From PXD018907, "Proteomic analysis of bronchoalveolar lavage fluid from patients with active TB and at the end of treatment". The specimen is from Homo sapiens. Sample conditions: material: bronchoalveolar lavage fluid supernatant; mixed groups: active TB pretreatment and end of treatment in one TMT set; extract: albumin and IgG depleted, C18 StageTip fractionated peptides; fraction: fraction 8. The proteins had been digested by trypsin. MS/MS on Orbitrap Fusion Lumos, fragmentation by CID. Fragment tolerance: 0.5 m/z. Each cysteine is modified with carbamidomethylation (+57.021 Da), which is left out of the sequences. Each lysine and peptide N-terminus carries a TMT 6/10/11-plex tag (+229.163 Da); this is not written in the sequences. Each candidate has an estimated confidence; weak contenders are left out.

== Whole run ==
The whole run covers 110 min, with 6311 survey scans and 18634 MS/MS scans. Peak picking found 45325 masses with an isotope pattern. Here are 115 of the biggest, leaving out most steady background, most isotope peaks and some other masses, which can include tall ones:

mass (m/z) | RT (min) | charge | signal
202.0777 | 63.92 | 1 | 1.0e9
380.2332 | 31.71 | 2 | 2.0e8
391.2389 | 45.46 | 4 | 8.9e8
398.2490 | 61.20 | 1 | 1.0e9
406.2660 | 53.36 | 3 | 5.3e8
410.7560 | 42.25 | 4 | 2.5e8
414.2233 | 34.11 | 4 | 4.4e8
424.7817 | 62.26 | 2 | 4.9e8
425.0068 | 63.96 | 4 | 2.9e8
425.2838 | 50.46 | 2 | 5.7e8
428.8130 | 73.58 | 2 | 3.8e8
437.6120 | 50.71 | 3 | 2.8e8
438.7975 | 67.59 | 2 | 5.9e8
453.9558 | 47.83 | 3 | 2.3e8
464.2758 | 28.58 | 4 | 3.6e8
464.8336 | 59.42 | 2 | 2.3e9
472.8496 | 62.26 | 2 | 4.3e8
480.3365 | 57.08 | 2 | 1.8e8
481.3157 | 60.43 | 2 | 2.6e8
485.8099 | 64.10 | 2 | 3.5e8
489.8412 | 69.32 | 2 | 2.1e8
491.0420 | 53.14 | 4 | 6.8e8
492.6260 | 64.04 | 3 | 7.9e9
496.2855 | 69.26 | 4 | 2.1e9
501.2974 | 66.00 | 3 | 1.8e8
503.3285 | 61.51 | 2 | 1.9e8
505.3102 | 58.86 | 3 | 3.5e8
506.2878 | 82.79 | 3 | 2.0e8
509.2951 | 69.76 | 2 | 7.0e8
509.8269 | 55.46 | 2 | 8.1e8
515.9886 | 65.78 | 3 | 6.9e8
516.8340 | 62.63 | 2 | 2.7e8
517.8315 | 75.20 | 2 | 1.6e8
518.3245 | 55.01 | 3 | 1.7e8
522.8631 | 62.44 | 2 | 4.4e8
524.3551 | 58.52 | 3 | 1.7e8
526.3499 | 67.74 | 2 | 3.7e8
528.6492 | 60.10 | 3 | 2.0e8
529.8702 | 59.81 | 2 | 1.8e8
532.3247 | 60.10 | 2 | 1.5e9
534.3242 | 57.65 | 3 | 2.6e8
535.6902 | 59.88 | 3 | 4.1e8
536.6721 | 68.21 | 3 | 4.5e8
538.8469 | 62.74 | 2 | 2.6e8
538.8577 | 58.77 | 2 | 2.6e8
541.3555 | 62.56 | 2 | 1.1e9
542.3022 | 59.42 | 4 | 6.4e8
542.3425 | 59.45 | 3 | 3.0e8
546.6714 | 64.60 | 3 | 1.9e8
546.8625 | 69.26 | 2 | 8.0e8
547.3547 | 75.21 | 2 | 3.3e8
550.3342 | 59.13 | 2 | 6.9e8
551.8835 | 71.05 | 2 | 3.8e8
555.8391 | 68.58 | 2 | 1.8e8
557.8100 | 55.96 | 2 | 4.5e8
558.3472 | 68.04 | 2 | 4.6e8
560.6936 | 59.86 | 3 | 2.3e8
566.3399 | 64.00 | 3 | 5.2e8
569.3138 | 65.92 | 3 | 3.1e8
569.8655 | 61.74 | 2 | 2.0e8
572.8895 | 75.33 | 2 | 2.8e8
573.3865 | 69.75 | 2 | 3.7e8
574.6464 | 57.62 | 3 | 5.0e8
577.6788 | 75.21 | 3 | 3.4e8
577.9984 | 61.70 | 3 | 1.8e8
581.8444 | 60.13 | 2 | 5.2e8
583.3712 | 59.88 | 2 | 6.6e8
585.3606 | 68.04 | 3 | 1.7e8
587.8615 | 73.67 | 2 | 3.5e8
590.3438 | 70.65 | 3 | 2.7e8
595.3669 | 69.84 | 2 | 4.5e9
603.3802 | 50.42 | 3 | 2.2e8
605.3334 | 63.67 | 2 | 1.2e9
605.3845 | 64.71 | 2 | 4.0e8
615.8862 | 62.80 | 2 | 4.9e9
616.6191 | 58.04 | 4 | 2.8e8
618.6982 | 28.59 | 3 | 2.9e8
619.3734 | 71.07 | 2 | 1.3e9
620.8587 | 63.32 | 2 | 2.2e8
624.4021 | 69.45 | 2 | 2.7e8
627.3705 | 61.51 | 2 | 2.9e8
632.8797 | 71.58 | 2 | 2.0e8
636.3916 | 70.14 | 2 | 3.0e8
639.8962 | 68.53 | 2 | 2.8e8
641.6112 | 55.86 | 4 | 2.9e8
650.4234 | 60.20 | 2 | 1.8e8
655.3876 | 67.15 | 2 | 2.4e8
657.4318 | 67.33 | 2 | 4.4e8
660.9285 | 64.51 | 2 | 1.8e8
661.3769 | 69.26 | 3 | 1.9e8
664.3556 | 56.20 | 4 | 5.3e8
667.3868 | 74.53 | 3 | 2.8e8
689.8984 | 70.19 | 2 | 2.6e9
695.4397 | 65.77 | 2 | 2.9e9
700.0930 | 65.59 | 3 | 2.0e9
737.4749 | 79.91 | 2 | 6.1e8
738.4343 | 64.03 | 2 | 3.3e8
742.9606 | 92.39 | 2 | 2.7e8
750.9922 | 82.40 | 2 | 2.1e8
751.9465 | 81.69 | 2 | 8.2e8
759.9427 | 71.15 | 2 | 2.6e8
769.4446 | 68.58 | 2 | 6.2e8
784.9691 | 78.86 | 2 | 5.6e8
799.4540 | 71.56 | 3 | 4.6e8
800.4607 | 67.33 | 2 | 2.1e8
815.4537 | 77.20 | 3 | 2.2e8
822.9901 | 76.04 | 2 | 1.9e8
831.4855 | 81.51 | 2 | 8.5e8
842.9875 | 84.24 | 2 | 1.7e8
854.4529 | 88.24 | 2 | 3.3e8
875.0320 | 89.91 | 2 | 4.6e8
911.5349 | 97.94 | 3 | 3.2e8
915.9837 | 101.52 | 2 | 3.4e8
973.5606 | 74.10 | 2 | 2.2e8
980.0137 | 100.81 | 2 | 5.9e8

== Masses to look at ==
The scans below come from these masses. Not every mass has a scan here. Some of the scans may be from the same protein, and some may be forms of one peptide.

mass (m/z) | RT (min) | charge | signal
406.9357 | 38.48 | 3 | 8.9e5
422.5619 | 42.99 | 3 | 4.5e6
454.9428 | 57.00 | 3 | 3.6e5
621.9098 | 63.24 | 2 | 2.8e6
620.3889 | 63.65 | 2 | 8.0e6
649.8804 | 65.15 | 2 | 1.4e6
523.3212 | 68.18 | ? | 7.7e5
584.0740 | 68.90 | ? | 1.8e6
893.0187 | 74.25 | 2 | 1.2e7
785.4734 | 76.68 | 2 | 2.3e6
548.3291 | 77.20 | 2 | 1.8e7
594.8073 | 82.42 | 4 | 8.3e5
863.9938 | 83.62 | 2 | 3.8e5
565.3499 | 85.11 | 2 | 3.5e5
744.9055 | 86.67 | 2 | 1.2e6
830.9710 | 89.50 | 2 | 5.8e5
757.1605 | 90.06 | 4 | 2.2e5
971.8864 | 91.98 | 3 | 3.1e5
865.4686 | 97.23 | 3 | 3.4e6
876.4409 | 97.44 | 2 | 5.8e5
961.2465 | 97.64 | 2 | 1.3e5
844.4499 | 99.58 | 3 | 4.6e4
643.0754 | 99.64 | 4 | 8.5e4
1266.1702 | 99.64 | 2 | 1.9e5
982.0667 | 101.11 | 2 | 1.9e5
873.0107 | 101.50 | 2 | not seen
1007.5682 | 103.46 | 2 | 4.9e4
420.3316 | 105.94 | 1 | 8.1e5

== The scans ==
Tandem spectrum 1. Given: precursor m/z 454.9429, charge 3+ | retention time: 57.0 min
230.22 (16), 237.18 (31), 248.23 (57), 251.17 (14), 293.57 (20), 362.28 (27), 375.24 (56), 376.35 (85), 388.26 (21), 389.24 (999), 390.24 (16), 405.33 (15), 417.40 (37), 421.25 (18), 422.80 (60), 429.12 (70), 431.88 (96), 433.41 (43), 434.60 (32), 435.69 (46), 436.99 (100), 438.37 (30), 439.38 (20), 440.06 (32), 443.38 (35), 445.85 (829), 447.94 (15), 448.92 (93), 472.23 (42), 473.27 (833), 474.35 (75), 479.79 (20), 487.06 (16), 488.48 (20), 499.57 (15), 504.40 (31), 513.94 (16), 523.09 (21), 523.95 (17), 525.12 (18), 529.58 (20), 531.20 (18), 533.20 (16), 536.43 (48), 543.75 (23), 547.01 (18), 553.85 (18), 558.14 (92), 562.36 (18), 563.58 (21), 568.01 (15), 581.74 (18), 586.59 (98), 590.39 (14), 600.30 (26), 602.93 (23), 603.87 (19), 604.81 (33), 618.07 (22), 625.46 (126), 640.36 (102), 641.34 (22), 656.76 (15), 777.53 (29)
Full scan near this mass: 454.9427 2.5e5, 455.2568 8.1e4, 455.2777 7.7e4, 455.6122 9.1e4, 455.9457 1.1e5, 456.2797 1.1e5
Fragment ions: y1 (376.35) | b4^2 (389.24) | b5-18^2 or y5-17^2 (436.99) | parent-18^3 (448.92) | y2 (473.27) | y3 (586.59) | b4 (777.53)
Likeliest peptide: EDRFIPK
P(correct): 0.75
Protein: Lipoxygenase homology domain-containing protein 1 (LOXHD1, Q8IVV2), if the peptide is right

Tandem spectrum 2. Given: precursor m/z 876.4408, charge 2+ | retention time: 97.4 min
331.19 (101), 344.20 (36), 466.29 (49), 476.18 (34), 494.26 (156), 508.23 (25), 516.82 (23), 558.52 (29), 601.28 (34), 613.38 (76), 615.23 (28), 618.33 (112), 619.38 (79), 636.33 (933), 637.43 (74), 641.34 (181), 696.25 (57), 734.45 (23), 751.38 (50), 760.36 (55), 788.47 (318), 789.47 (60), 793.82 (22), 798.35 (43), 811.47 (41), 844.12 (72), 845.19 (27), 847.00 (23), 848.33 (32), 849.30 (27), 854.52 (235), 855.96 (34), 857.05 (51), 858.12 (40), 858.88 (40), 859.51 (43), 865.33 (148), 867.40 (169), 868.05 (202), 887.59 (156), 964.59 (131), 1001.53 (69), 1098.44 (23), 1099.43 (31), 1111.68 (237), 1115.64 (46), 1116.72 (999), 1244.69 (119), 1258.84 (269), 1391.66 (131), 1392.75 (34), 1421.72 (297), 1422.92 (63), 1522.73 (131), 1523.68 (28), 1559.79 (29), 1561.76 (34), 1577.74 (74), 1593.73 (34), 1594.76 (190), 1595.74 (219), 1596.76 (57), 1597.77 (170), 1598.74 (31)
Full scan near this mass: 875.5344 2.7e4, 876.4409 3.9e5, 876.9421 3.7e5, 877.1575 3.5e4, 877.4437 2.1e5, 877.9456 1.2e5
Fragment ions: b1 (331.19) | y2-17 (344.20) | a2 (466.29) | b2-18 (476.18) | b2 (494.26) | y3 (508.23) | a3 (613.38) | y4-18 (618.33) | y4 (636.33) | y4+i (637.43) | b3 (641.34) | y5-17 (734.45) | y5 (751.38) | a4 (760.36) | b4 (788.47) | b4+i (789.47) | y6-17 (848.33) | a5 (859.51) | y6 (865.33) | parent-18^2 (867.40) | b5 (887.59) | y7 (964.59) | b6 (1001.53) | b7-18 (1098.44) | b7-17 (1099.43) | y8 (1111.68) | b7 (1116.72) | b8 (1244.69) | y9 (1258.84) | b9 (1391.66) | b9+i (1392.75) | y10 (1421.72) | b10-18 (1559.79) | b10 (1577.74)
Likeliest peptide: TYFFVNDQFWR
P(correct): 0.99
Protein: Neutrophil collagenase (MMP8, P22894)

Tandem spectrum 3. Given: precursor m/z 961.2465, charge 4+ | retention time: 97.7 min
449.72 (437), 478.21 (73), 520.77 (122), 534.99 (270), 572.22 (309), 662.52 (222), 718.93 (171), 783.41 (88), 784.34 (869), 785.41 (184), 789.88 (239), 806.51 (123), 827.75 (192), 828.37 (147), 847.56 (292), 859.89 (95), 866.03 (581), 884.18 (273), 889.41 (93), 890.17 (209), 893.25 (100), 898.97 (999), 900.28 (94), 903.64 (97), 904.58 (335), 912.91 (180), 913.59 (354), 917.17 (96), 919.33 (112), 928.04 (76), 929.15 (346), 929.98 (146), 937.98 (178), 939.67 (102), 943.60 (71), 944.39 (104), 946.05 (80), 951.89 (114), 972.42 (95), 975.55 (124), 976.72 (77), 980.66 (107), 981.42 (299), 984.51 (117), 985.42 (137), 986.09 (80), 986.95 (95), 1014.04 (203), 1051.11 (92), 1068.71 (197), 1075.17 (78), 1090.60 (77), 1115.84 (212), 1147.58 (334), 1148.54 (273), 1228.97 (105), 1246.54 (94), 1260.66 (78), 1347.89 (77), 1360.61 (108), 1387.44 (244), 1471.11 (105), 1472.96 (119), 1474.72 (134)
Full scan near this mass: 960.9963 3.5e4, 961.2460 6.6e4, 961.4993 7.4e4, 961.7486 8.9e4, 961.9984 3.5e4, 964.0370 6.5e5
Fragment ions: b4^2 (449.72) | b5^2 (478.21) | b6^2 (534.99) | y4 (572.22) | b9^2 (662.52) | b10^2 (718.93) | y6 (784.34) | y6+i (785.41) | y13^2 (806.51) | b12^2 (847.56) | b19^3 (866.03) | b20^3 (898.97) | y8 (984.51) | b15^2 (1051.11) | b6 (1068.71) | b25^3 (1090.60) | b16^2 (1115.84) | y9 (1147.58) | y9+i (1148.54) | y10 (1246.54) | b20^2 (1347.89) | y11 (1360.61) | y23^2 (1387.44) | y12 (1474.72)
Likeliest peptide: KVPDGLPSALEQLYMEHNNVYTVPDSYFR at M+1
P(correct): 0.90
Protein: Fibromodulin (FMOD, Q06828)

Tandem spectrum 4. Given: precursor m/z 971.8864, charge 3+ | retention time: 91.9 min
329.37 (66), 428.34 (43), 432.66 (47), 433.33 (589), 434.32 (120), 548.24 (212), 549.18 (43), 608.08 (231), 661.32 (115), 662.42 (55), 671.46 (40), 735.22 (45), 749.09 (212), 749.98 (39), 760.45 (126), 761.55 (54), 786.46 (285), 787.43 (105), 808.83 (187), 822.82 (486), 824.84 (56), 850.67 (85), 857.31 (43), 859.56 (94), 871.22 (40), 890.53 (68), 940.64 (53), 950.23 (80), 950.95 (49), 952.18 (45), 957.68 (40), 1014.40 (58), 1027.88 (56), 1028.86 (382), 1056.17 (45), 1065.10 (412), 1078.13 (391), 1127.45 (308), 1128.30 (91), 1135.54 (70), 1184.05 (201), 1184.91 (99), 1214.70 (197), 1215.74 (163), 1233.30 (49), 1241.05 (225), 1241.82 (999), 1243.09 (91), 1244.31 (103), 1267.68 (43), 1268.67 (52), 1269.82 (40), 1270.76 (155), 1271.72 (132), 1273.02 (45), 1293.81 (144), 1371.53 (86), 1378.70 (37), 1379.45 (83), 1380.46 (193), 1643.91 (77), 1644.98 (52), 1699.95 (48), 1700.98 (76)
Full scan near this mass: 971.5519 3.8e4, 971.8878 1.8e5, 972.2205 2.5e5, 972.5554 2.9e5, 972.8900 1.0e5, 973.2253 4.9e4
Fragment ions: b1 (329.37) | b2 (428.34) | y2 (433.33) | y2+i (434.32) | y3 (548.24) | y3+i (549.18) | b8^2 (608.08) | y4 (661.32) | y4+i (662.42) | b5 (671.46) | b11^2 (749.09) | y5 (760.45) | y5+i (761.55) | b6 (786.46) | b6+i (787.43) | b12^2 (822.82) | y13^2 (850.67) | b7 (857.31) | y6 (859.56) | b13^2 (871.22) | y14^2 (1028.86) | y15^2 (1065.10) | b17^2 (1127.45) | b18^2 (1184.05) | b8 (1214.70) | b8+i (1215.74) | b19^2 (1241.05) | y9 (1270.76) | y9+i (1271.72) | b12 (1643.91) | b12+i (1644.98) | y13 (1699.95)
Likeliest peptide: VVGGEDAKPGQFPWQVVLN(deam)GK
P(correct): 0.98
Protein: Coagulation factor IX (F9, P00740)

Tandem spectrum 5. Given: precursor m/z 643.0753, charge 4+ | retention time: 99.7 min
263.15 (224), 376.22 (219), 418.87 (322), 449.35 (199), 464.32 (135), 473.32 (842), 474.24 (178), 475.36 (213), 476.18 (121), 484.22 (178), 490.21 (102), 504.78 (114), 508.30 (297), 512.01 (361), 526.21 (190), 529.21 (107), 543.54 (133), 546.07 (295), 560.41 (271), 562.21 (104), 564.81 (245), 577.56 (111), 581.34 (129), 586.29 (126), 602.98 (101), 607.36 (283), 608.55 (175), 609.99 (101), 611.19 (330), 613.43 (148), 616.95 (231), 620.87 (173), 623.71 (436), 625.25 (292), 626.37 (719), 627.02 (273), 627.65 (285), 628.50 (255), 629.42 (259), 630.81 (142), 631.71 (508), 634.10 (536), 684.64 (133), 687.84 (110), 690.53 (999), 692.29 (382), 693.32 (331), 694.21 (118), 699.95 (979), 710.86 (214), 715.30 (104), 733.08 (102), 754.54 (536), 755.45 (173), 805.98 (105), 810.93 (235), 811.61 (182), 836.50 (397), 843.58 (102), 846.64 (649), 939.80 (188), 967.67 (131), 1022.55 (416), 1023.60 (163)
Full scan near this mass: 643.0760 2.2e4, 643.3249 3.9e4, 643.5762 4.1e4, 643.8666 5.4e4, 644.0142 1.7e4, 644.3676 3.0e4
Fragment ions: y1 (376.22) | y2 (473.32) | y2+i (474.24) | b3 (529.21) | b4 (692.29) | y10^2 (710.86) | y11^2 (754.54) | y12^2 (810.93) | y13^2 (846.64) | y14^2 (939.80) | b15^2 (967.67)
Likeliest peptide: GNQYWALSGYDILQGYPK + a calcium ion in place of two protons (+37.947 Da) (site open)
P(correct): 0.90
Protein: Neutrophil collagenase (MMP8, P22894)

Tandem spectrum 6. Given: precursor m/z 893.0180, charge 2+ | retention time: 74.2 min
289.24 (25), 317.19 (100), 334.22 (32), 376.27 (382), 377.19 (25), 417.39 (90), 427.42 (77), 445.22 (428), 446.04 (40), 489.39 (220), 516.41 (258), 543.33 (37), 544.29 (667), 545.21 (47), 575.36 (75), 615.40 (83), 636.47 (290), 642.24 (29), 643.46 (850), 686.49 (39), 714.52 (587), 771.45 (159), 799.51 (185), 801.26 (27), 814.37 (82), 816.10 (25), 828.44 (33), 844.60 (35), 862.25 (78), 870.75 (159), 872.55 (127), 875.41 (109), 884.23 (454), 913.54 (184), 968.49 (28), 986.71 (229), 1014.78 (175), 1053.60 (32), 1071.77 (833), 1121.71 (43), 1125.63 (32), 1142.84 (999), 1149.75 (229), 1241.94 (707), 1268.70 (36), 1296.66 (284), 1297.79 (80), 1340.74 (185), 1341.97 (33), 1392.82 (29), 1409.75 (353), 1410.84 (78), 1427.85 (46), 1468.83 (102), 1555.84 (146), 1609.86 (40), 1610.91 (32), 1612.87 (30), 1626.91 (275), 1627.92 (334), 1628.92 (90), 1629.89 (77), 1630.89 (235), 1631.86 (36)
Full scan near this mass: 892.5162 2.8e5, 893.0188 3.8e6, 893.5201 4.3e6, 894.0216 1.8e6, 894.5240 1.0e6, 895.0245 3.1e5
Fragment ions: a1 (289.24) | b1 (317.19) | y1 (376.27) | y1+i (377.19) | a2 (417.39) | b2-18 (427.42) | b2 (445.22) | b2+i (446.04) | y2 (489.39) | a3 (516.41) | b3 (544.29) | b3+i (545.21) | a4 (615.40) | y3 (636.47) | b4 (643.46) | a5 (686.49) | b5 (714.52) | b6 (771.45) | y4 (799.51) | a7 (844.60) | b7 (872.55) | parent-18^2 (884.23) | y5 (913.54) | b8-18 (968.49) | b8 (986.71) | y6 (1014.78) | y7-18 (1053.60) | y7 (1071.77) | a9 (1121.71) | y8-17 (1125.63) | y8 (1142.84) | b9 (1149.75) | y9 (1241.94) | a10 (1268.70) | b10 (1296.66) | b10+i (1297.79) | y10 (1340.74) | b11-17 (1392.82) | b11 (1409.75) | b11+i (1410.84) | y11 (1468.83)
Likeliest peptide: SQVVAGTNYFIK
P(correct): 0.99
Protein: Cystatin-B (CSTB, P04080)

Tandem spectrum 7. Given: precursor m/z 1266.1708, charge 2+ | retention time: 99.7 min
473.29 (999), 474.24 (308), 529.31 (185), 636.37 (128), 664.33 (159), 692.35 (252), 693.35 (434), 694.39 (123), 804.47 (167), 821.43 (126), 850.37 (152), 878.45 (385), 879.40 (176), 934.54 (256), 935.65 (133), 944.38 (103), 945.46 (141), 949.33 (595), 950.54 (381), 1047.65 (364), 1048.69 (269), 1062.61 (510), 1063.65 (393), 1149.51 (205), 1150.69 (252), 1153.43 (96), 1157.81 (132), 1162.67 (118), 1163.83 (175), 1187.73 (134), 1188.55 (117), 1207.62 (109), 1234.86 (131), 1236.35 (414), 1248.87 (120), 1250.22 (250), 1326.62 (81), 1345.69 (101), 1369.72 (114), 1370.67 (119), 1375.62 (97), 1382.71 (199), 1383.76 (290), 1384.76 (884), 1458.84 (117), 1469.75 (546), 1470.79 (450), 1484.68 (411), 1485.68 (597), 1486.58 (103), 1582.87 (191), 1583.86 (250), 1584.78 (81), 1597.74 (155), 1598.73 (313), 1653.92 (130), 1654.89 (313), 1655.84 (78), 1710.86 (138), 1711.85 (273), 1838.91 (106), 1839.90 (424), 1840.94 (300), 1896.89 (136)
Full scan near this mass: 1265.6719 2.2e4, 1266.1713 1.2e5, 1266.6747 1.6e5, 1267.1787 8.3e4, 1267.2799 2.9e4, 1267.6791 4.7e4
Relative to scan 5, the neutral mass is about 37.95 Da lighter. The peaks in common include that scan's b3, b4 and y2.
Fragment ions: y2 (473.29) | y2+i (474.24) | b3 (529.31) | y3 (636.37) | a4 (664.33) | b4 (692.35) | y4 (693.35) | y4+i (694.39) | y5-17 (804.47) | y5 (821.43) | a5 (850.37) | b5 (878.45) | b5+i (879.40) | y6 (934.54) | y6+i (935.65) | b6 (949.33) | y7 (1047.65) | y7+i (1048.69) | b7 (1062.61) | b7+i (1063.65) | b8 (1149.51) | y8 (1162.67) | b10 (1369.72) | b10+i (1370.67) | y10 (1382.71) | y11 (1469.75) | y11+i (1470.79) | b11 (1484.68) | y12 (1582.87) | b12 (1597.74) | y13 (1653.92) | b13 (1710.86) | b14 (1838.91) | y14 (1839.90) | y14+i (1840.94)
Likeliest peptide: GNQYWALSGYDILQGYPK
P(correct): 0.99
Protein: Neutrophil collagenase (MMP8, P22894)

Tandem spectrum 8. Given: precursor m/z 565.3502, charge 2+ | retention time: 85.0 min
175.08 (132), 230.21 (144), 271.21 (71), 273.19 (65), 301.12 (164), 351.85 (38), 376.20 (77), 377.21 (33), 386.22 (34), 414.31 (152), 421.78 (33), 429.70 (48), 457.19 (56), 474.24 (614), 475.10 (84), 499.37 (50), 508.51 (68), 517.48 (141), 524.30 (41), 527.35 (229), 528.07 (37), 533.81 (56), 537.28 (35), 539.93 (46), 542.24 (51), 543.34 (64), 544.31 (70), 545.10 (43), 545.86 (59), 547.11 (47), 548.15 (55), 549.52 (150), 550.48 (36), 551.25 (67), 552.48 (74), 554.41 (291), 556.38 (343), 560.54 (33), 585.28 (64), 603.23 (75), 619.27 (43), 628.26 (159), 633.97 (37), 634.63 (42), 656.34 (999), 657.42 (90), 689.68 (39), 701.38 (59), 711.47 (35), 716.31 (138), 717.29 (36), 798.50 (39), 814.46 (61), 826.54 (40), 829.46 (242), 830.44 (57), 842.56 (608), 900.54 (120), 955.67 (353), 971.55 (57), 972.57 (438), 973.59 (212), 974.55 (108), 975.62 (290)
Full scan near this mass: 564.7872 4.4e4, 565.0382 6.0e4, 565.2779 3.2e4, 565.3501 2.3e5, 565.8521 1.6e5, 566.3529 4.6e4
Fragment ions: y1 (175.08) | y2-17 (271.21) | a1 (273.19) | b1 (301.12) | a2 (386.22) | b2 (414.31) | y3-17 (457.19) | y3 (474.24) | y3+i (475.10) | a3 (499.37) | b3 (527.35) | parent-18^2 (556.38) | y4-18 (585.28) | y4 (603.23) | b4 (656.34) | b4+i (657.42) | y5 (716.31) | y5+i (717.29) | a5 (814.46) | y6 (829.46) | y6+i (830.44) | b5 (842.56) | b6 (955.67)
Likeliest peptide: ALIEWIR
P(correct): 0.99
Protein: Carboxypeptidase D (CPD, O75976)

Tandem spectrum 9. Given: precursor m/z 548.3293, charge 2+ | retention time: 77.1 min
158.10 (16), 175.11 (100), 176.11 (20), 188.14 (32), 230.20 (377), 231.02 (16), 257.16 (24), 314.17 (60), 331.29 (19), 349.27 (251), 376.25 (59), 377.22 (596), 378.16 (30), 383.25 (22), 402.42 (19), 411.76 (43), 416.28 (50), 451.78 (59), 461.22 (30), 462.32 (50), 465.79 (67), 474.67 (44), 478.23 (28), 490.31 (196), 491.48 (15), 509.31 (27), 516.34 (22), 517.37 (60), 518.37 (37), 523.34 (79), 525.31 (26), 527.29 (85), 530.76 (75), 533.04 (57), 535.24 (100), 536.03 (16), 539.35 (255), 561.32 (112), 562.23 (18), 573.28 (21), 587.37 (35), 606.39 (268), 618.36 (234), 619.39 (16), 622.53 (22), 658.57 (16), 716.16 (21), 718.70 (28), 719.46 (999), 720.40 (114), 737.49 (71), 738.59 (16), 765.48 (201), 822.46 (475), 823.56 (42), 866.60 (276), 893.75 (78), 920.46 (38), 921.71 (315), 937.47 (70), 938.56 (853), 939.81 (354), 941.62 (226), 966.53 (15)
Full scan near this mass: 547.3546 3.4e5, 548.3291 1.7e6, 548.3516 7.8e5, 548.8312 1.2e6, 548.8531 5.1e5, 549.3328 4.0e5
Fragment ions: y1 (175.11) | y2-17 (257.16) | y3-17 (314.17) | y3 (331.29) | a1 (349.27) | b1 (377.22) | b1+i (378.16) | y4-17 (461.22) | a2 (462.32) | y4 (478.23) | b2 (490.31) | b2+i (491.48) | y5 (535.24) | parent-18^2 (539.35) | b3 (561.32) | b3+i (562.23) | y6 (606.39) | b4 (618.36) | b4+i (619.39) | y7 (719.46) | y7+i (720.40) | a5 (737.49) | b5 (765.48) | b6 (822.46) | b6+i (823.56) | b7 (921.71)
Likeliest peptide: FIAGFGVR
P(correct): 0.99
Protein: BPI fold-containing family B member 2 (BPIFB2, Q8N4F0)

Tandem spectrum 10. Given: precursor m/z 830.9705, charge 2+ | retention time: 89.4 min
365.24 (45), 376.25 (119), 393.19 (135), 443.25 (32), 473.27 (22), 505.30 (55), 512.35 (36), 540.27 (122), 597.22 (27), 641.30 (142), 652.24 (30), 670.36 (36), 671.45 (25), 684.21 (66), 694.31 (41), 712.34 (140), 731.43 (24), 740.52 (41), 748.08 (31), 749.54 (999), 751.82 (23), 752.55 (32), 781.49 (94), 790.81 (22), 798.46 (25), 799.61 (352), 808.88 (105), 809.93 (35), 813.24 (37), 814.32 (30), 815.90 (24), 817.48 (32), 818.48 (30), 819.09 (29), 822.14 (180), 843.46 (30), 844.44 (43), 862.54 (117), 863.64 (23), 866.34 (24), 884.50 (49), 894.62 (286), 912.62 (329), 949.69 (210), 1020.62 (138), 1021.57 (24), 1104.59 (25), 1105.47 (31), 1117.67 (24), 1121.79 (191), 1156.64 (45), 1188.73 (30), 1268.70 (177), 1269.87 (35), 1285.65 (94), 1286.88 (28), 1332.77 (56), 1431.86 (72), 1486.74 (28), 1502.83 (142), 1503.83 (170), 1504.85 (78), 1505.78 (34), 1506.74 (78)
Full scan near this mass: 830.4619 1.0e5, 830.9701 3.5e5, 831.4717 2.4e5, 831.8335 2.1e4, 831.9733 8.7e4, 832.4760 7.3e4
Fragment ions: a1 (365.24) | y1 (376.25) | b1 (393.19) | y2 (505.30) | a2 (512.35) | b2 (540.27) | b3 (641.30) | y3 (652.24) | b4-18 (694.31) | b4 (712.34) | y4-18 (731.43) | y4 (749.54) | b5-18 (781.49) | b5 (799.61) | parent-18^2 (822.14) | y5-18 (844.44) | y5 (862.54) | y5+i (863.64) | a6 (884.50) | b6-18 (894.62) | b6 (912.62) | y6 (949.69) | y7 (1020.62) | y7+i (1021.57) | y8-17 (1104.59) | y8 (1121.79) | b8 (1156.64) | y9 (1268.70) | y9+i (1269.87) | b9 (1285.65)
Likeliest peptide: YFTASLPFEK
P(correct): 0.99
Protein: Integrin alpha-X (ITGAX, P20702)

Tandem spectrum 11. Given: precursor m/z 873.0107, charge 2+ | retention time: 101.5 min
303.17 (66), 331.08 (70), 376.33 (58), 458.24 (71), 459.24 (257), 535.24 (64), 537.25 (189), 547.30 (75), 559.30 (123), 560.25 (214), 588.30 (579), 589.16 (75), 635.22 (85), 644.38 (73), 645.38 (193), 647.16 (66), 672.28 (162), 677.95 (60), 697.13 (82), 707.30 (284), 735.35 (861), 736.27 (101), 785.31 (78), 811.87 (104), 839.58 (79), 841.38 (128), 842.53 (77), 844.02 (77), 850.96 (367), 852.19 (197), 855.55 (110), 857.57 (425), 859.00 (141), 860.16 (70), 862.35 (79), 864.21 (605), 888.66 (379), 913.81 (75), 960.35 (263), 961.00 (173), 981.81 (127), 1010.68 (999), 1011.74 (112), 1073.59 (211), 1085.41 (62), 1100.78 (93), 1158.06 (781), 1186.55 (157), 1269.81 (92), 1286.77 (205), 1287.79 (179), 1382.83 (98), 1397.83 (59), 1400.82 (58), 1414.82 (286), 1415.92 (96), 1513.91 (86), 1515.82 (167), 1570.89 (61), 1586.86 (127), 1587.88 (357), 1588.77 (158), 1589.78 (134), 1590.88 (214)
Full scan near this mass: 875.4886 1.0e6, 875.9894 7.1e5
Fragment ions: a1 (303.17) | b1 (331.08) | y4 (458.24) | b2 (459.24) | y5 (559.30) | a3 (560.25) | b3 (588.30) | b3+i (589.16) | b4 (735.35) | b4+i (736.27) | parent-18^2 (864.21) | y9 (1010.68) | y9+i (1011.74) | b7 (1073.59) | b8 (1186.55) | b9-18 or y11-17 (1269.81) | y11 (1286.77) | b10-18 (1382.83) | y12-17 (1397.83) | b10 (1400.82) | y12 (1414.82) | y12+i (1415.92) | b11 (1513.91) | b12 (1570.89)
Likeliest peptide: TQEFPQILTLIGR
P(correct): 0.99
Protein: Endoplasmic reticulum aminopeptidase 1 (ERAP1, Q9NZ08)

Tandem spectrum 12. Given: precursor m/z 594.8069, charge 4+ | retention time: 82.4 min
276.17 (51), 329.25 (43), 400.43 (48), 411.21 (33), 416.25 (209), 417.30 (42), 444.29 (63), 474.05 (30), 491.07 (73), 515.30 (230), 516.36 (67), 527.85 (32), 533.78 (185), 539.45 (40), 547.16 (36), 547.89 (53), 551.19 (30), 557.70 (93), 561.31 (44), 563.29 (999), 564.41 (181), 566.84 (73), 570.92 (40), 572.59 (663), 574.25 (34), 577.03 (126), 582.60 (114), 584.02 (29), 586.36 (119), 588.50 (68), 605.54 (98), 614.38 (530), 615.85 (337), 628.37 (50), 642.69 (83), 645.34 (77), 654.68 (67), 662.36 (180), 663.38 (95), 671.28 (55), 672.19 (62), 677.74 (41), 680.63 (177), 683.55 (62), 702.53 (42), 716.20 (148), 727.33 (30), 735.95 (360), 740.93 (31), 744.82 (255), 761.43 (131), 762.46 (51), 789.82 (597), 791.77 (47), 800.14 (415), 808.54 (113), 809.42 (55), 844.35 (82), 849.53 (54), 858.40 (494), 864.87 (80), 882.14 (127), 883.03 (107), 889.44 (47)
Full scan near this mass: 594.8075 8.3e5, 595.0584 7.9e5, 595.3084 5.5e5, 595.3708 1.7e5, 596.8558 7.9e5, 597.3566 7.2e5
Fragment ions: y4 (416.25) | y4+i (417.30) | b2 (444.29) | b3 (515.30) | b3+i (516.36) | y5 (563.29) | y5+i (564.41) | b12^3 (572.59) | a4 (586.36) | b13^3 (605.54) | b4 (614.38) | y10^2 (615.85) | b9^2 (642.69) | y6 (662.36) | y6+i (663.38) | y11^2 (680.63) | b10^2 (716.20) | y12^2 (744.82) | b5 (761.43) | b5+i (762.46) | b11^2 (789.82) | y13^2 (808.54) | b12^2 (858.40) | y14^2 (882.14) | b6 (889.44)
Likeliest peptide: VDAVFQQEHFFHVFSGPR
P(correct): 0.99
Protein: Neutrophil collagenase (MMP8, P22894)

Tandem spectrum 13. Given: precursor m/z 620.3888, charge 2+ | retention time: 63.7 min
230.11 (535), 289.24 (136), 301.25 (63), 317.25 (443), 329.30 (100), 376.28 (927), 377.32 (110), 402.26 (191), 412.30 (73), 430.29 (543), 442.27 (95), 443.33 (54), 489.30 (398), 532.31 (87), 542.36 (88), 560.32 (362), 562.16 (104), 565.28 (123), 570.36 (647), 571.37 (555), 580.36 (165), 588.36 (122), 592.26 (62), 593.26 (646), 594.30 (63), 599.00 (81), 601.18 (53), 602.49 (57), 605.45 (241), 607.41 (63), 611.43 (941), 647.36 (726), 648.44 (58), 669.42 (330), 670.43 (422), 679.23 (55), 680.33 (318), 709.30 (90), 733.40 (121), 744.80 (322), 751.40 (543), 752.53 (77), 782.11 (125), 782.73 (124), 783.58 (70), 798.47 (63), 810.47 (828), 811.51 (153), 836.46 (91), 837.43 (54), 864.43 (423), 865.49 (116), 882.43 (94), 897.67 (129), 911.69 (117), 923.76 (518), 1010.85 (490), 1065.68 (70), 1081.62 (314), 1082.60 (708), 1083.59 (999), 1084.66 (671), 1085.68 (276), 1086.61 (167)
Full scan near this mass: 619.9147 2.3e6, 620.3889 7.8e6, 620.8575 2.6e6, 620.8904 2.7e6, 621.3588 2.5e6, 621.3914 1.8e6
Fragment ions: a1 (289.24) | b1 (317.25) | y1 (376.28) | y1+i (377.32) | a2 (402.26) | b2-18 (412.30) | b2 (430.29) | y2 (489.30) | y3-18 (542.36) | y3 (560.32) | a3 (565.28) | b3 (593.26) | b3+i (594.30) | parent-18^2 (611.43) | y4 (647.36) | y4+i (648.44) | b4 (680.33) | b5-18 (733.40) | b5 (751.40) | b5+i (752.53) | y5 (810.47) | y5+i (811.51) | a6 (836.46) | b6 (864.43) | b6+i (865.49)
Likeliest peptide: SLYSAIK
P(correct): 0.99
Protein: Annexin A3 (ANXA3, P12429)

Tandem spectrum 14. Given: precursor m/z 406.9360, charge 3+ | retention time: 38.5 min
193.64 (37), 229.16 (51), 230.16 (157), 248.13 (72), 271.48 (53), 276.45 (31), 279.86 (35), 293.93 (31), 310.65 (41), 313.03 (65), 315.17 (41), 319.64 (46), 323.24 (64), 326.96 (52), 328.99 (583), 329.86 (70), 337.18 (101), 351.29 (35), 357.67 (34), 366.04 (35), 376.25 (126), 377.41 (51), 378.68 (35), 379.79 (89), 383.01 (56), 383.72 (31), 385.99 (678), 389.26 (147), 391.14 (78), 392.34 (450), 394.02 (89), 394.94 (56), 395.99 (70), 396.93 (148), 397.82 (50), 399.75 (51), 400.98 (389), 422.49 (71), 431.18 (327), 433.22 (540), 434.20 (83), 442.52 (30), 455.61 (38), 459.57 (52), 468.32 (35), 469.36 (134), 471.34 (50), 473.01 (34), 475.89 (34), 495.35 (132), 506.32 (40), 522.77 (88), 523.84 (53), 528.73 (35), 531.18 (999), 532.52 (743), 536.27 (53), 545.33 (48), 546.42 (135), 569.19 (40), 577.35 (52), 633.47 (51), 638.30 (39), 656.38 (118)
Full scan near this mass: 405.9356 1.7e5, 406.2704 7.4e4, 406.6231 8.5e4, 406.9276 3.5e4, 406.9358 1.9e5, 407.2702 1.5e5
Fragment ions: b4^2 (337.18) | y1 (376.25) | b1 (385.99) | b5^2 (394.02) | parent-18^3 (400.98) | y2 (433.22) | y2+i (434.20) | y3 (546.42) | y4 (633.47)
Likeliest peptide: RVTSLGK
P(correct): 0.95
Protein: Cysteine-rich protein 1 (CRIP1, P50238)

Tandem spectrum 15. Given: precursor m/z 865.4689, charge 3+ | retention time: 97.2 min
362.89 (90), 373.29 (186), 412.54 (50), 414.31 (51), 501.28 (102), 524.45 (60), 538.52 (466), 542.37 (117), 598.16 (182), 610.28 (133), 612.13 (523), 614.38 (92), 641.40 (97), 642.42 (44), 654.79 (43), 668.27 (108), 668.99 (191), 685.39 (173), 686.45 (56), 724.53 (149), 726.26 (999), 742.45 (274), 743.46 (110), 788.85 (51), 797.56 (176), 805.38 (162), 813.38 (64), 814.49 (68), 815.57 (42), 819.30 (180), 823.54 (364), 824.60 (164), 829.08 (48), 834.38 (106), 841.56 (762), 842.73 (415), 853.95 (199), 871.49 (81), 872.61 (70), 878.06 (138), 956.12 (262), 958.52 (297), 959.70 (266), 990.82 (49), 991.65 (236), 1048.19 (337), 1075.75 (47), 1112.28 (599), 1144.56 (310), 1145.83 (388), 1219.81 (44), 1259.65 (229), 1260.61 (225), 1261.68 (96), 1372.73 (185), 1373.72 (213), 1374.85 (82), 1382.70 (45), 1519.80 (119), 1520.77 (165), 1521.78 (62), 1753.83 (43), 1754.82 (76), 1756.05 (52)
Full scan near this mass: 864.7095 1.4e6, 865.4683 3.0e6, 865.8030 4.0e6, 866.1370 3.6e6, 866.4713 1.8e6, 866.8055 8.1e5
Fragment ions: y3 (373.29) | b2 (414.31) | y4 (501.28) | b3-18 (524.45) | b8^2 (538.52) | b3 (542.37) | b9^2 (612.13) | y5 (614.38) | b4 (641.40) | b4+i (642.42) | b10^2 or y6-17 (668.27) | y6 (685.39) | y6+i (686.45) | b5-18 (724.53) | b11^2 (726.26) | b5 (742.45) | b5+i (743.46) | y7 (814.49) | y7+i (815.57) | b12^2 (819.30) | b6-18 (823.54) | b6-18+i (824.60) | y14^2 (829.08) | b6 (841.56) | b6+i (842.73) | b13-17^2 or b13-18^2 (853.95) | y8 (871.49) | y9 (958.52) | b8 (1075.75) | y10 (1144.56) | y11 (1259.65) | y11+i (1260.61) | y12 (1372.73) | y13 (1519.80) | y15 (1753.83)
Likeliest peptide: ALQVTVPHFLDWSGEALQPTR
P(correct): 0.99
Protein: BPI fold-containing family B member 2 (BPIFB2, Q8N4F0)

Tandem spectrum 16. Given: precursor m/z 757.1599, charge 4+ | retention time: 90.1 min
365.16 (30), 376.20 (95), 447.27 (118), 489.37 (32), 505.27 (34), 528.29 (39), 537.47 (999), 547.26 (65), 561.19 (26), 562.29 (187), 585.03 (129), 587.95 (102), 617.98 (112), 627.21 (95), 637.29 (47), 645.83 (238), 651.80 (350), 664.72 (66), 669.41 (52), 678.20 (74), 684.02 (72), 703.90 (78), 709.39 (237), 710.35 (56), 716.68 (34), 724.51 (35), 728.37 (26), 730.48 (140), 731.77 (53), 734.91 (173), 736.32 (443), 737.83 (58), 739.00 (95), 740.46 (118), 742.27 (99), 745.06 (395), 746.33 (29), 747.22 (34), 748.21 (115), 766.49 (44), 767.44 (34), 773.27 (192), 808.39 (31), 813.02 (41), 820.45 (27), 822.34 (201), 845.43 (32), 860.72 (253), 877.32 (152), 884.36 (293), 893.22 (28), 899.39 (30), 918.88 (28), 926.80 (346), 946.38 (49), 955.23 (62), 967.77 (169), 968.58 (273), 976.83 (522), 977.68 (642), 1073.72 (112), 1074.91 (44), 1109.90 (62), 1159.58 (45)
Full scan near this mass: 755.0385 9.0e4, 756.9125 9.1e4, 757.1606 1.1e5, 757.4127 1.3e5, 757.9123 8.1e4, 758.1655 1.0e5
Fragment ions: y1 (376.20) | y2 (447.27) | y8^2 (537.47) | y3 (562.29) | b14^3 (585.03) | y9^2 (587.95) | b15^3 (617.98) | b16^3 (651.80) | y4 (709.39) | y4+i (710.35) | b20^3 (773.27) | y5 (808.39) | b13^2 (820.45) | b21^3 (822.34) | b22^3 (860.72) | b14^2 (877.32) | b23^3 (884.36) | b15^2 (926.80) | b16^2 (976.83) | y16^2 (977.68) | y8 (1073.72) | y8+i (1074.91)
Likeliest peptide: GDLSGHFEHLM(ox)VALVTPPAVFDAK
P(correct): 0.50
Alternative assignments: GDLSGHFEH(ox)LMVALVTPPAVFDAK, probability 0.10; GDLSGH(ox)FEHLMVALVTPPAVFDAK, probability 0.10
Positional isomers that this scan does not fully resolve.
Protein: Annexin A3 (ANXA3, P12429), if the peptide is right

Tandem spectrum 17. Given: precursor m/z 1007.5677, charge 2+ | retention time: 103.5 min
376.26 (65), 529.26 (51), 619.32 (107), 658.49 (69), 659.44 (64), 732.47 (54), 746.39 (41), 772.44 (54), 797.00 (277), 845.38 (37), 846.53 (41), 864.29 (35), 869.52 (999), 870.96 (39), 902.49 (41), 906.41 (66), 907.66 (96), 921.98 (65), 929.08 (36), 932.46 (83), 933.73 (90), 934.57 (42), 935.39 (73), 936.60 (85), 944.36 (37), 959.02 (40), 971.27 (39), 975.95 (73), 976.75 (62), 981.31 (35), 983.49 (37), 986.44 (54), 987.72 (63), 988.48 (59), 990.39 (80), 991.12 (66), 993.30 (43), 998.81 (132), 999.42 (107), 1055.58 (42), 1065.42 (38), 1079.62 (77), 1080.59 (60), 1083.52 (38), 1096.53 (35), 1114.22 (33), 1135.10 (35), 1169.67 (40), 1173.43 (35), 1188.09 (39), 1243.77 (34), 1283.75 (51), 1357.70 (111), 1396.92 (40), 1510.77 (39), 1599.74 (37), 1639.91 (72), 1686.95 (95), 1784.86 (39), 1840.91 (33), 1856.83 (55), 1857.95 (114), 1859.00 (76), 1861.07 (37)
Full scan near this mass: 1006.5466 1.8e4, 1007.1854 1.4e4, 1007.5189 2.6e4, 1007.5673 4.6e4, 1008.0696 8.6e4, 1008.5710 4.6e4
Fragment ions: y1 (376.26) | b3 (529.26) | y3 (619.32) | b4 (658.49) | y4 (732.47) | b5 (772.44) | y5 (845.38) | y6 (932.46) | b6 (935.39) | parent-18^2 (998.81) | parent-17^2 (999.42) | b7-17 (1065.42) | y7 (1079.62) | y7+i (1080.59) | b8 (1169.67)
Likeliest peptide: VSLENYFSLLNEK
P(correct): 0.90
Protein: Tetraspanin-6 (TSPAN6, O43657)

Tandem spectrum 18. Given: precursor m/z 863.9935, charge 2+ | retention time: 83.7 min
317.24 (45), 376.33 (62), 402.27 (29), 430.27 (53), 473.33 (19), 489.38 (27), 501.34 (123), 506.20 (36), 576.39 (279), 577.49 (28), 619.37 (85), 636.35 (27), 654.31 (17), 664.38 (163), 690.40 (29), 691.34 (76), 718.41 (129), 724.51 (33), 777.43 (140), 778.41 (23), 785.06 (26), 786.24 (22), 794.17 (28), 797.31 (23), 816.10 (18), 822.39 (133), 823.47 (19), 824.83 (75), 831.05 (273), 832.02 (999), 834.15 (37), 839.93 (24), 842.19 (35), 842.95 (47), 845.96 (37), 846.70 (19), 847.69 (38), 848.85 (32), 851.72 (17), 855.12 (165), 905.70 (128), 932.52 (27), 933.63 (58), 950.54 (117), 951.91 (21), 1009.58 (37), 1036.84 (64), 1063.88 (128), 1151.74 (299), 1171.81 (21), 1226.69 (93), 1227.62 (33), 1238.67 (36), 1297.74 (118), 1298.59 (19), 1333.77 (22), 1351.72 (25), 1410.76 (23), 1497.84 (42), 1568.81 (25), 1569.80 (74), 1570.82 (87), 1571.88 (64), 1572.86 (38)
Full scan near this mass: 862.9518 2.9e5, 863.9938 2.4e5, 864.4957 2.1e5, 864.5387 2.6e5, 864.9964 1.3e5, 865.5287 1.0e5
Fragment ions: b1 (317.24) | y1 (376.33) | a2 (402.27) | b2 (430.27) | a3 (473.33) | y2 (489.38) | b3 (501.34) | y3 (576.39) | y3+i (577.49) | a4 (636.35) | b4 (664.38) | y4 (691.34) | b5 (777.43) | b5+i (778.41) | y5 (822.39) | y5+i (823.47) | parent-18^2 (855.12) | b6 (905.70) | y6-18 (932.52) | y6 (950.54) | b8 (1151.74) | y8 (1226.69) | y8+i (1227.62) | b9 (1238.67) | y9 (1297.74) | y9+i (1298.59) | b10-18 (1333.77) | b10 (1351.72) | y10 (1410.76)
Likeliest peptide: SIAYLQMN(deam)SLK
P(correct): 0.99
Protein: Immunoglobulin heavy variable 3-49 (IGHV3-49, A0A0A0MS15)

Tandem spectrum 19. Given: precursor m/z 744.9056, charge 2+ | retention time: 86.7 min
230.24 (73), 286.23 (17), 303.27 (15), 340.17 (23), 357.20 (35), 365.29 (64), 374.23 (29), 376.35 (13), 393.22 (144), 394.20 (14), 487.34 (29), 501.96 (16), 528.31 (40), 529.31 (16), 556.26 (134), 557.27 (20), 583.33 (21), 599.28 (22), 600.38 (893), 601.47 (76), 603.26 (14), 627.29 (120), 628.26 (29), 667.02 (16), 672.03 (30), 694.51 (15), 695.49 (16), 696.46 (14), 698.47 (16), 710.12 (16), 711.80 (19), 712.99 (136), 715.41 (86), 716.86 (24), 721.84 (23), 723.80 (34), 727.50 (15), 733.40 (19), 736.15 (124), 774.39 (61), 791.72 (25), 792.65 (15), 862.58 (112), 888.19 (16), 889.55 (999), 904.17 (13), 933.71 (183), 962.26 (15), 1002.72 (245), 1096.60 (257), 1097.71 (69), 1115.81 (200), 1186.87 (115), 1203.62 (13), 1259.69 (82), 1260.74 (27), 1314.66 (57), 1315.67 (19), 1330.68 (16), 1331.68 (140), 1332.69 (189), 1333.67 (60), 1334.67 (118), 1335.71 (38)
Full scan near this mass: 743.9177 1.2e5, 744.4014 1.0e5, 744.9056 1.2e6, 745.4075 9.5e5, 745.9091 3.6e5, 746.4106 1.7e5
Fragment ions: y3-17 (357.20) | a1 (365.29) | y3 (374.23) | b1 (393.22) | b1+i (394.20) | y4 (487.34) | a2 (528.31) | b2 (556.26) | b2+i (557.27) | y5-17 (583.33) | a3 (599.28) | y5 (600.38) | y5+i (601.47) | b3 (627.29) | b3+i (628.26) | y6 (715.41) | parent-18^2 (736.15) | b4 (774.39) | y7 (862.58) | b5 (889.55) | y8 (933.71) | b6 (1002.72) | y9 (1096.60) | b9 (1314.66) | b9+i (1315.67)
Likeliest peptide: YYAFDLIAQR
P(correct): 0.99
Protein: Neutrophil collagenase (MMP8, P22894)

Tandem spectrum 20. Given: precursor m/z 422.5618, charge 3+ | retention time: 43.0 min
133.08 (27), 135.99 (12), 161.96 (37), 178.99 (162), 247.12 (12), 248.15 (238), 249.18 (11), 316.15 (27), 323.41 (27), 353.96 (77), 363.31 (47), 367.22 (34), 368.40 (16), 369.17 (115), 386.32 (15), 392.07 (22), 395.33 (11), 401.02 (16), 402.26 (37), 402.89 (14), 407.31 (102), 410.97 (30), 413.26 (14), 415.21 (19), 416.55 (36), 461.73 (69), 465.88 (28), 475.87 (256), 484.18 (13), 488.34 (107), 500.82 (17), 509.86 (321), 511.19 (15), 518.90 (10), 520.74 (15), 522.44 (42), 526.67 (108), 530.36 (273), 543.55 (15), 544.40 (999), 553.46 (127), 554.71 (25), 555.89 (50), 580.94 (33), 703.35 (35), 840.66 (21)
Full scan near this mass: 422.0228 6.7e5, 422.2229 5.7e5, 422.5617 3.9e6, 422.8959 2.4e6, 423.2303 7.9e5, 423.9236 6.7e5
Fragment ions: no assignments
Likeliest peptide: not identified

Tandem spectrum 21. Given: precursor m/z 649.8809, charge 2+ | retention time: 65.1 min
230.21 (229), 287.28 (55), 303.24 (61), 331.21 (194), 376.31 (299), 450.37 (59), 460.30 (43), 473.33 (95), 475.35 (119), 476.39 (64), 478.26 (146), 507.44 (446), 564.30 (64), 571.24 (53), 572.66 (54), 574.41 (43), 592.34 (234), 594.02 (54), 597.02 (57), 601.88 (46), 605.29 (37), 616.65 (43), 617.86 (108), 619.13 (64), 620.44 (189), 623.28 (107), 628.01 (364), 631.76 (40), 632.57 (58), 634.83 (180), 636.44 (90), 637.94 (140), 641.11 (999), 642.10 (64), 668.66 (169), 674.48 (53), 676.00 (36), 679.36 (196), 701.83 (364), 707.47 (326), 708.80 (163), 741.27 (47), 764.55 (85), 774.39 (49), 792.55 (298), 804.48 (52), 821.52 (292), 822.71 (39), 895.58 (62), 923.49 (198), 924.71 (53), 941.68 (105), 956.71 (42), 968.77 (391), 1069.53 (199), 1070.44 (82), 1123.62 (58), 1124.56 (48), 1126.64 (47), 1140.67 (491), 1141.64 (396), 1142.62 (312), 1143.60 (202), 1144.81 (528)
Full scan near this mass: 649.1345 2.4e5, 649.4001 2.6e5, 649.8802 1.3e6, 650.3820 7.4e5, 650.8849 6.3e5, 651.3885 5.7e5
Fragment ions: a1 (303.24) | b1 (331.21) | y1 (376.31) | a2 (450.37) | b2-18 (460.30) | b2 (478.26) | y2 (507.44) | a3 (564.30) | b3-18 (574.41) | b3 (592.34) | y3 (620.44) | parent-18^2 (641.11) | b4 (679.36) | y4 (707.47) | b5-18 (774.39) | b5 (792.55) | y5-17 (804.48) | y5 (821.52) | y5+i (822.71) | a6 (895.58) | b6 (923.49) | y6 (968.77)
Likeliest peptide: TFNSIMK
P(correct): 0.99
Protein: Actin, cytoplasmic 2 (ACTG1, P63261) (or a close relative)

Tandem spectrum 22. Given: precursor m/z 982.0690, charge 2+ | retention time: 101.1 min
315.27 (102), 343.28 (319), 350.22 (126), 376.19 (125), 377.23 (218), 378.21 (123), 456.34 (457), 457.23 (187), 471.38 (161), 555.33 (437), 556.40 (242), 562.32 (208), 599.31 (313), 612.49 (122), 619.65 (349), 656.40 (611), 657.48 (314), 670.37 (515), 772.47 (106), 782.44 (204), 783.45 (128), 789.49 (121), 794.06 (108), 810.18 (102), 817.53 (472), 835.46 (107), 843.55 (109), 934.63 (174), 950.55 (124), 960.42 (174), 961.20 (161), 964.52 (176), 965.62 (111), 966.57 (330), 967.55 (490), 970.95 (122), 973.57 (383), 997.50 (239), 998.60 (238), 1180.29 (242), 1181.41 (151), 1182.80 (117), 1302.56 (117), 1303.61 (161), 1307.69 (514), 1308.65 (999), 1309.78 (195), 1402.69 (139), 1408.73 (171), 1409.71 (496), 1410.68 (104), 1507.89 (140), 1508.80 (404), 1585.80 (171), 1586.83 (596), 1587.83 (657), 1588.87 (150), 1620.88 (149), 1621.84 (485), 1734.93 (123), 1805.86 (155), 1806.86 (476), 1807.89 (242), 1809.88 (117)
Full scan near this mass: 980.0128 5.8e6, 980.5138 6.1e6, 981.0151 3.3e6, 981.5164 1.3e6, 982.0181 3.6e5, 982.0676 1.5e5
Fragment ions: a1 (315.27) | b1 (343.28) | y1 (376.19) | b2 (456.34) | b2+i (457.23) | b3 (555.33) | y2 (562.32) | b4 (656.40) | b4+i (657.48) | y4 (782.44) | y4+i (783.45) | y6 (966.57) | b7 (997.50) | y9 (1307.69) | y10 (1408.73) | y11 (1507.89) | b12 (1587.83) | b12+i (1588.87) | y12 (1620.88)
Likeliest peptide: IIVTPEDALYGWK
P(correct): 0.99
Protein: Pantetheine hydrolase VNN2 (VNN2, O95498)

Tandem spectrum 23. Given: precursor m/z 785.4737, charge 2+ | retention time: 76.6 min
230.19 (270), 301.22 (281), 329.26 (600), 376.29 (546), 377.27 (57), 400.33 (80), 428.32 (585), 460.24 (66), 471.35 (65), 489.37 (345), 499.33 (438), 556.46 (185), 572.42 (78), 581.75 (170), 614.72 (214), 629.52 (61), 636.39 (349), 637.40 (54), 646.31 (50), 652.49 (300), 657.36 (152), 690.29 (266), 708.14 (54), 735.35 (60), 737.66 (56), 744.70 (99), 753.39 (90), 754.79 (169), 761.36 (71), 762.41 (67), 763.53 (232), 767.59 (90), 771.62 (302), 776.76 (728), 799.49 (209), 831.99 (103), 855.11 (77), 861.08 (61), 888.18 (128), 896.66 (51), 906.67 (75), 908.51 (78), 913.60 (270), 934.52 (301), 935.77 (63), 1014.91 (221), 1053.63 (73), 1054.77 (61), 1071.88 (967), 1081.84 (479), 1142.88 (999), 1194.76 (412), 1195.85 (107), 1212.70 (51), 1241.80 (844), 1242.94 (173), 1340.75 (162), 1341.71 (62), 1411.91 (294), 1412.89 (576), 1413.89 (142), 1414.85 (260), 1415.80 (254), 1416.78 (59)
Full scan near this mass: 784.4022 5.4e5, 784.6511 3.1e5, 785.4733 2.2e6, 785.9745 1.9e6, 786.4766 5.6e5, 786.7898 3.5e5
Against scan 6, this peptide measures about 215.09 Da lighter. Recurring here: scan 6's y2, y3, y4, y5, y6, y7, y8 and y9. Shifted by that mass: scan 6's b3 to 329.26 (b1 here), b4 to 428.32 (b2 here), b5 to 499.33 (b3 here), b6 to 556.46 (b4 here), b7 to 657.36 (b5 here).
Fragment ions: a1 (301.22) | b1 (329.26) | y1 (376.29) | y1+i (377.27) | a2 (400.33) | b2 (428.32) | y2 (489.37) | b3 (499.33) | b4 (556.46) | a5 (629.52) | y3 (636.39) | y3+i (637.40) | b5 (657.36) | b6-18 (753.39) | b6 (771.62) | parent-18^2 (776.76) | y4 (799.49) | y5-17 (896.66) | a7 (906.67) | y5 (913.60) | b7 (934.52) | y6 (1014.91) | y7 (1071.88) | b8 (1081.84) | y8 (1142.88) | b9 (1194.76) | b9+i (1195.85) | y9 (1241.80) | y9+i (1242.94)
Likeliest peptide: VVAGTNYFIK
P(correct): 0.99
Protein: Cystatin-B (CSTB, P04080)

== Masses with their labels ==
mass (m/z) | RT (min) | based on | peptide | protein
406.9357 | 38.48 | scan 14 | RVTSLGK | CRIP1
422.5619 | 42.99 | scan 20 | unassigned | -
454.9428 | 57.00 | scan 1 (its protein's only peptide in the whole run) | EDRFIPK (uncertain) | LOXHD1, if the peptide is right (rests on one peptide)
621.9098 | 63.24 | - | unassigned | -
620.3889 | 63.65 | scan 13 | SLYSAIK | ANXA3
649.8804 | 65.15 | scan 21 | TFNSIMK | ACTG1 (or a close relative)
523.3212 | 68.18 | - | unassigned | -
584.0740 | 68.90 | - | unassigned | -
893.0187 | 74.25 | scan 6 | SQVVAGTNYFIK | CSTB
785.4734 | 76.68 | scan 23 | VVAGTNYFIK | CSTB
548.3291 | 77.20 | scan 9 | FIAGFGVR | BPIFB2
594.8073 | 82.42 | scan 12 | VDAVFQQEHFFHVFSGPR | MMP8
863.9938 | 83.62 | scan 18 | SIAYLQMN(deam)SLK | IGHV3-49
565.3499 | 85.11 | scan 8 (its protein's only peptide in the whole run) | ALIEWIR | CPD (rests on one peptide)
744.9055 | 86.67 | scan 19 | YYAFDLIAQR | MMP8
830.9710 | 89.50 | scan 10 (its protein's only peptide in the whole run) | YFTASLPFEK | ITGAX (rests on one peptide)
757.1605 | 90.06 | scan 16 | GDLSGHFEHLM(ox)VALVTPPAVFDAK (uncertain) | ANXA3, if the peptide is right
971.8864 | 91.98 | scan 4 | VVGGEDAKPGQFPWQVVLN(deam)GK | F9
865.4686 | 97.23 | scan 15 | ALQVTVPHFLDWSGEALQPTR | BPIFB2
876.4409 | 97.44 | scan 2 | TYFFVNDQFWR | MMP8
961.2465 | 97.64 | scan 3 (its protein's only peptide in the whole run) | KVPDGLPSALEQLYMEHNNVYTVPDSYFR at M+1 | FMOD (rests on one peptide)
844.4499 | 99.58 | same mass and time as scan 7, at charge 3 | GNQYWALSGYDILQGYPK | MMP8
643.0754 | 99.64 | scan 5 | GNQYWALSGYDILQGYPK + a calcium ion in place of two protons (+37.947 Da) (site open) | MMP8
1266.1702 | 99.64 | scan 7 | GNQYWALSGYDILQGYPK | MMP8
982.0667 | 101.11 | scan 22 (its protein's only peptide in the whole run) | IIVTPEDALYGWK | VNN2 (rests on one peptide)
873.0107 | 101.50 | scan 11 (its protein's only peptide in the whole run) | TQEFPQILTLIGR | ERAP1 (rests on one peptide)
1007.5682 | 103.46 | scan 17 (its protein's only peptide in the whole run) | VSLENYFSLLNEK | TSPAN6 (rests on one peptide)
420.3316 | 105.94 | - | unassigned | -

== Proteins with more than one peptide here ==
- Scans 2, 5, 7, 12 and 19: 4 peptides of Neutrophil collagenase (MMP8, P22894). These scans cover residues 346-363, 387-397 and 424-451 of its 467 residues.
- Scans 6 and 23: 2 peptides of Cystatin-B (CSTB, P04080). These scans cover residues 45-56 of its 98 residues.
- Scans 9 and 15: 2 peptides of BPI fold-containing family B member 2 (BPIFB2, Q8N4F0). These scans cover residues 48-68 and 83-90 of its 458 residues.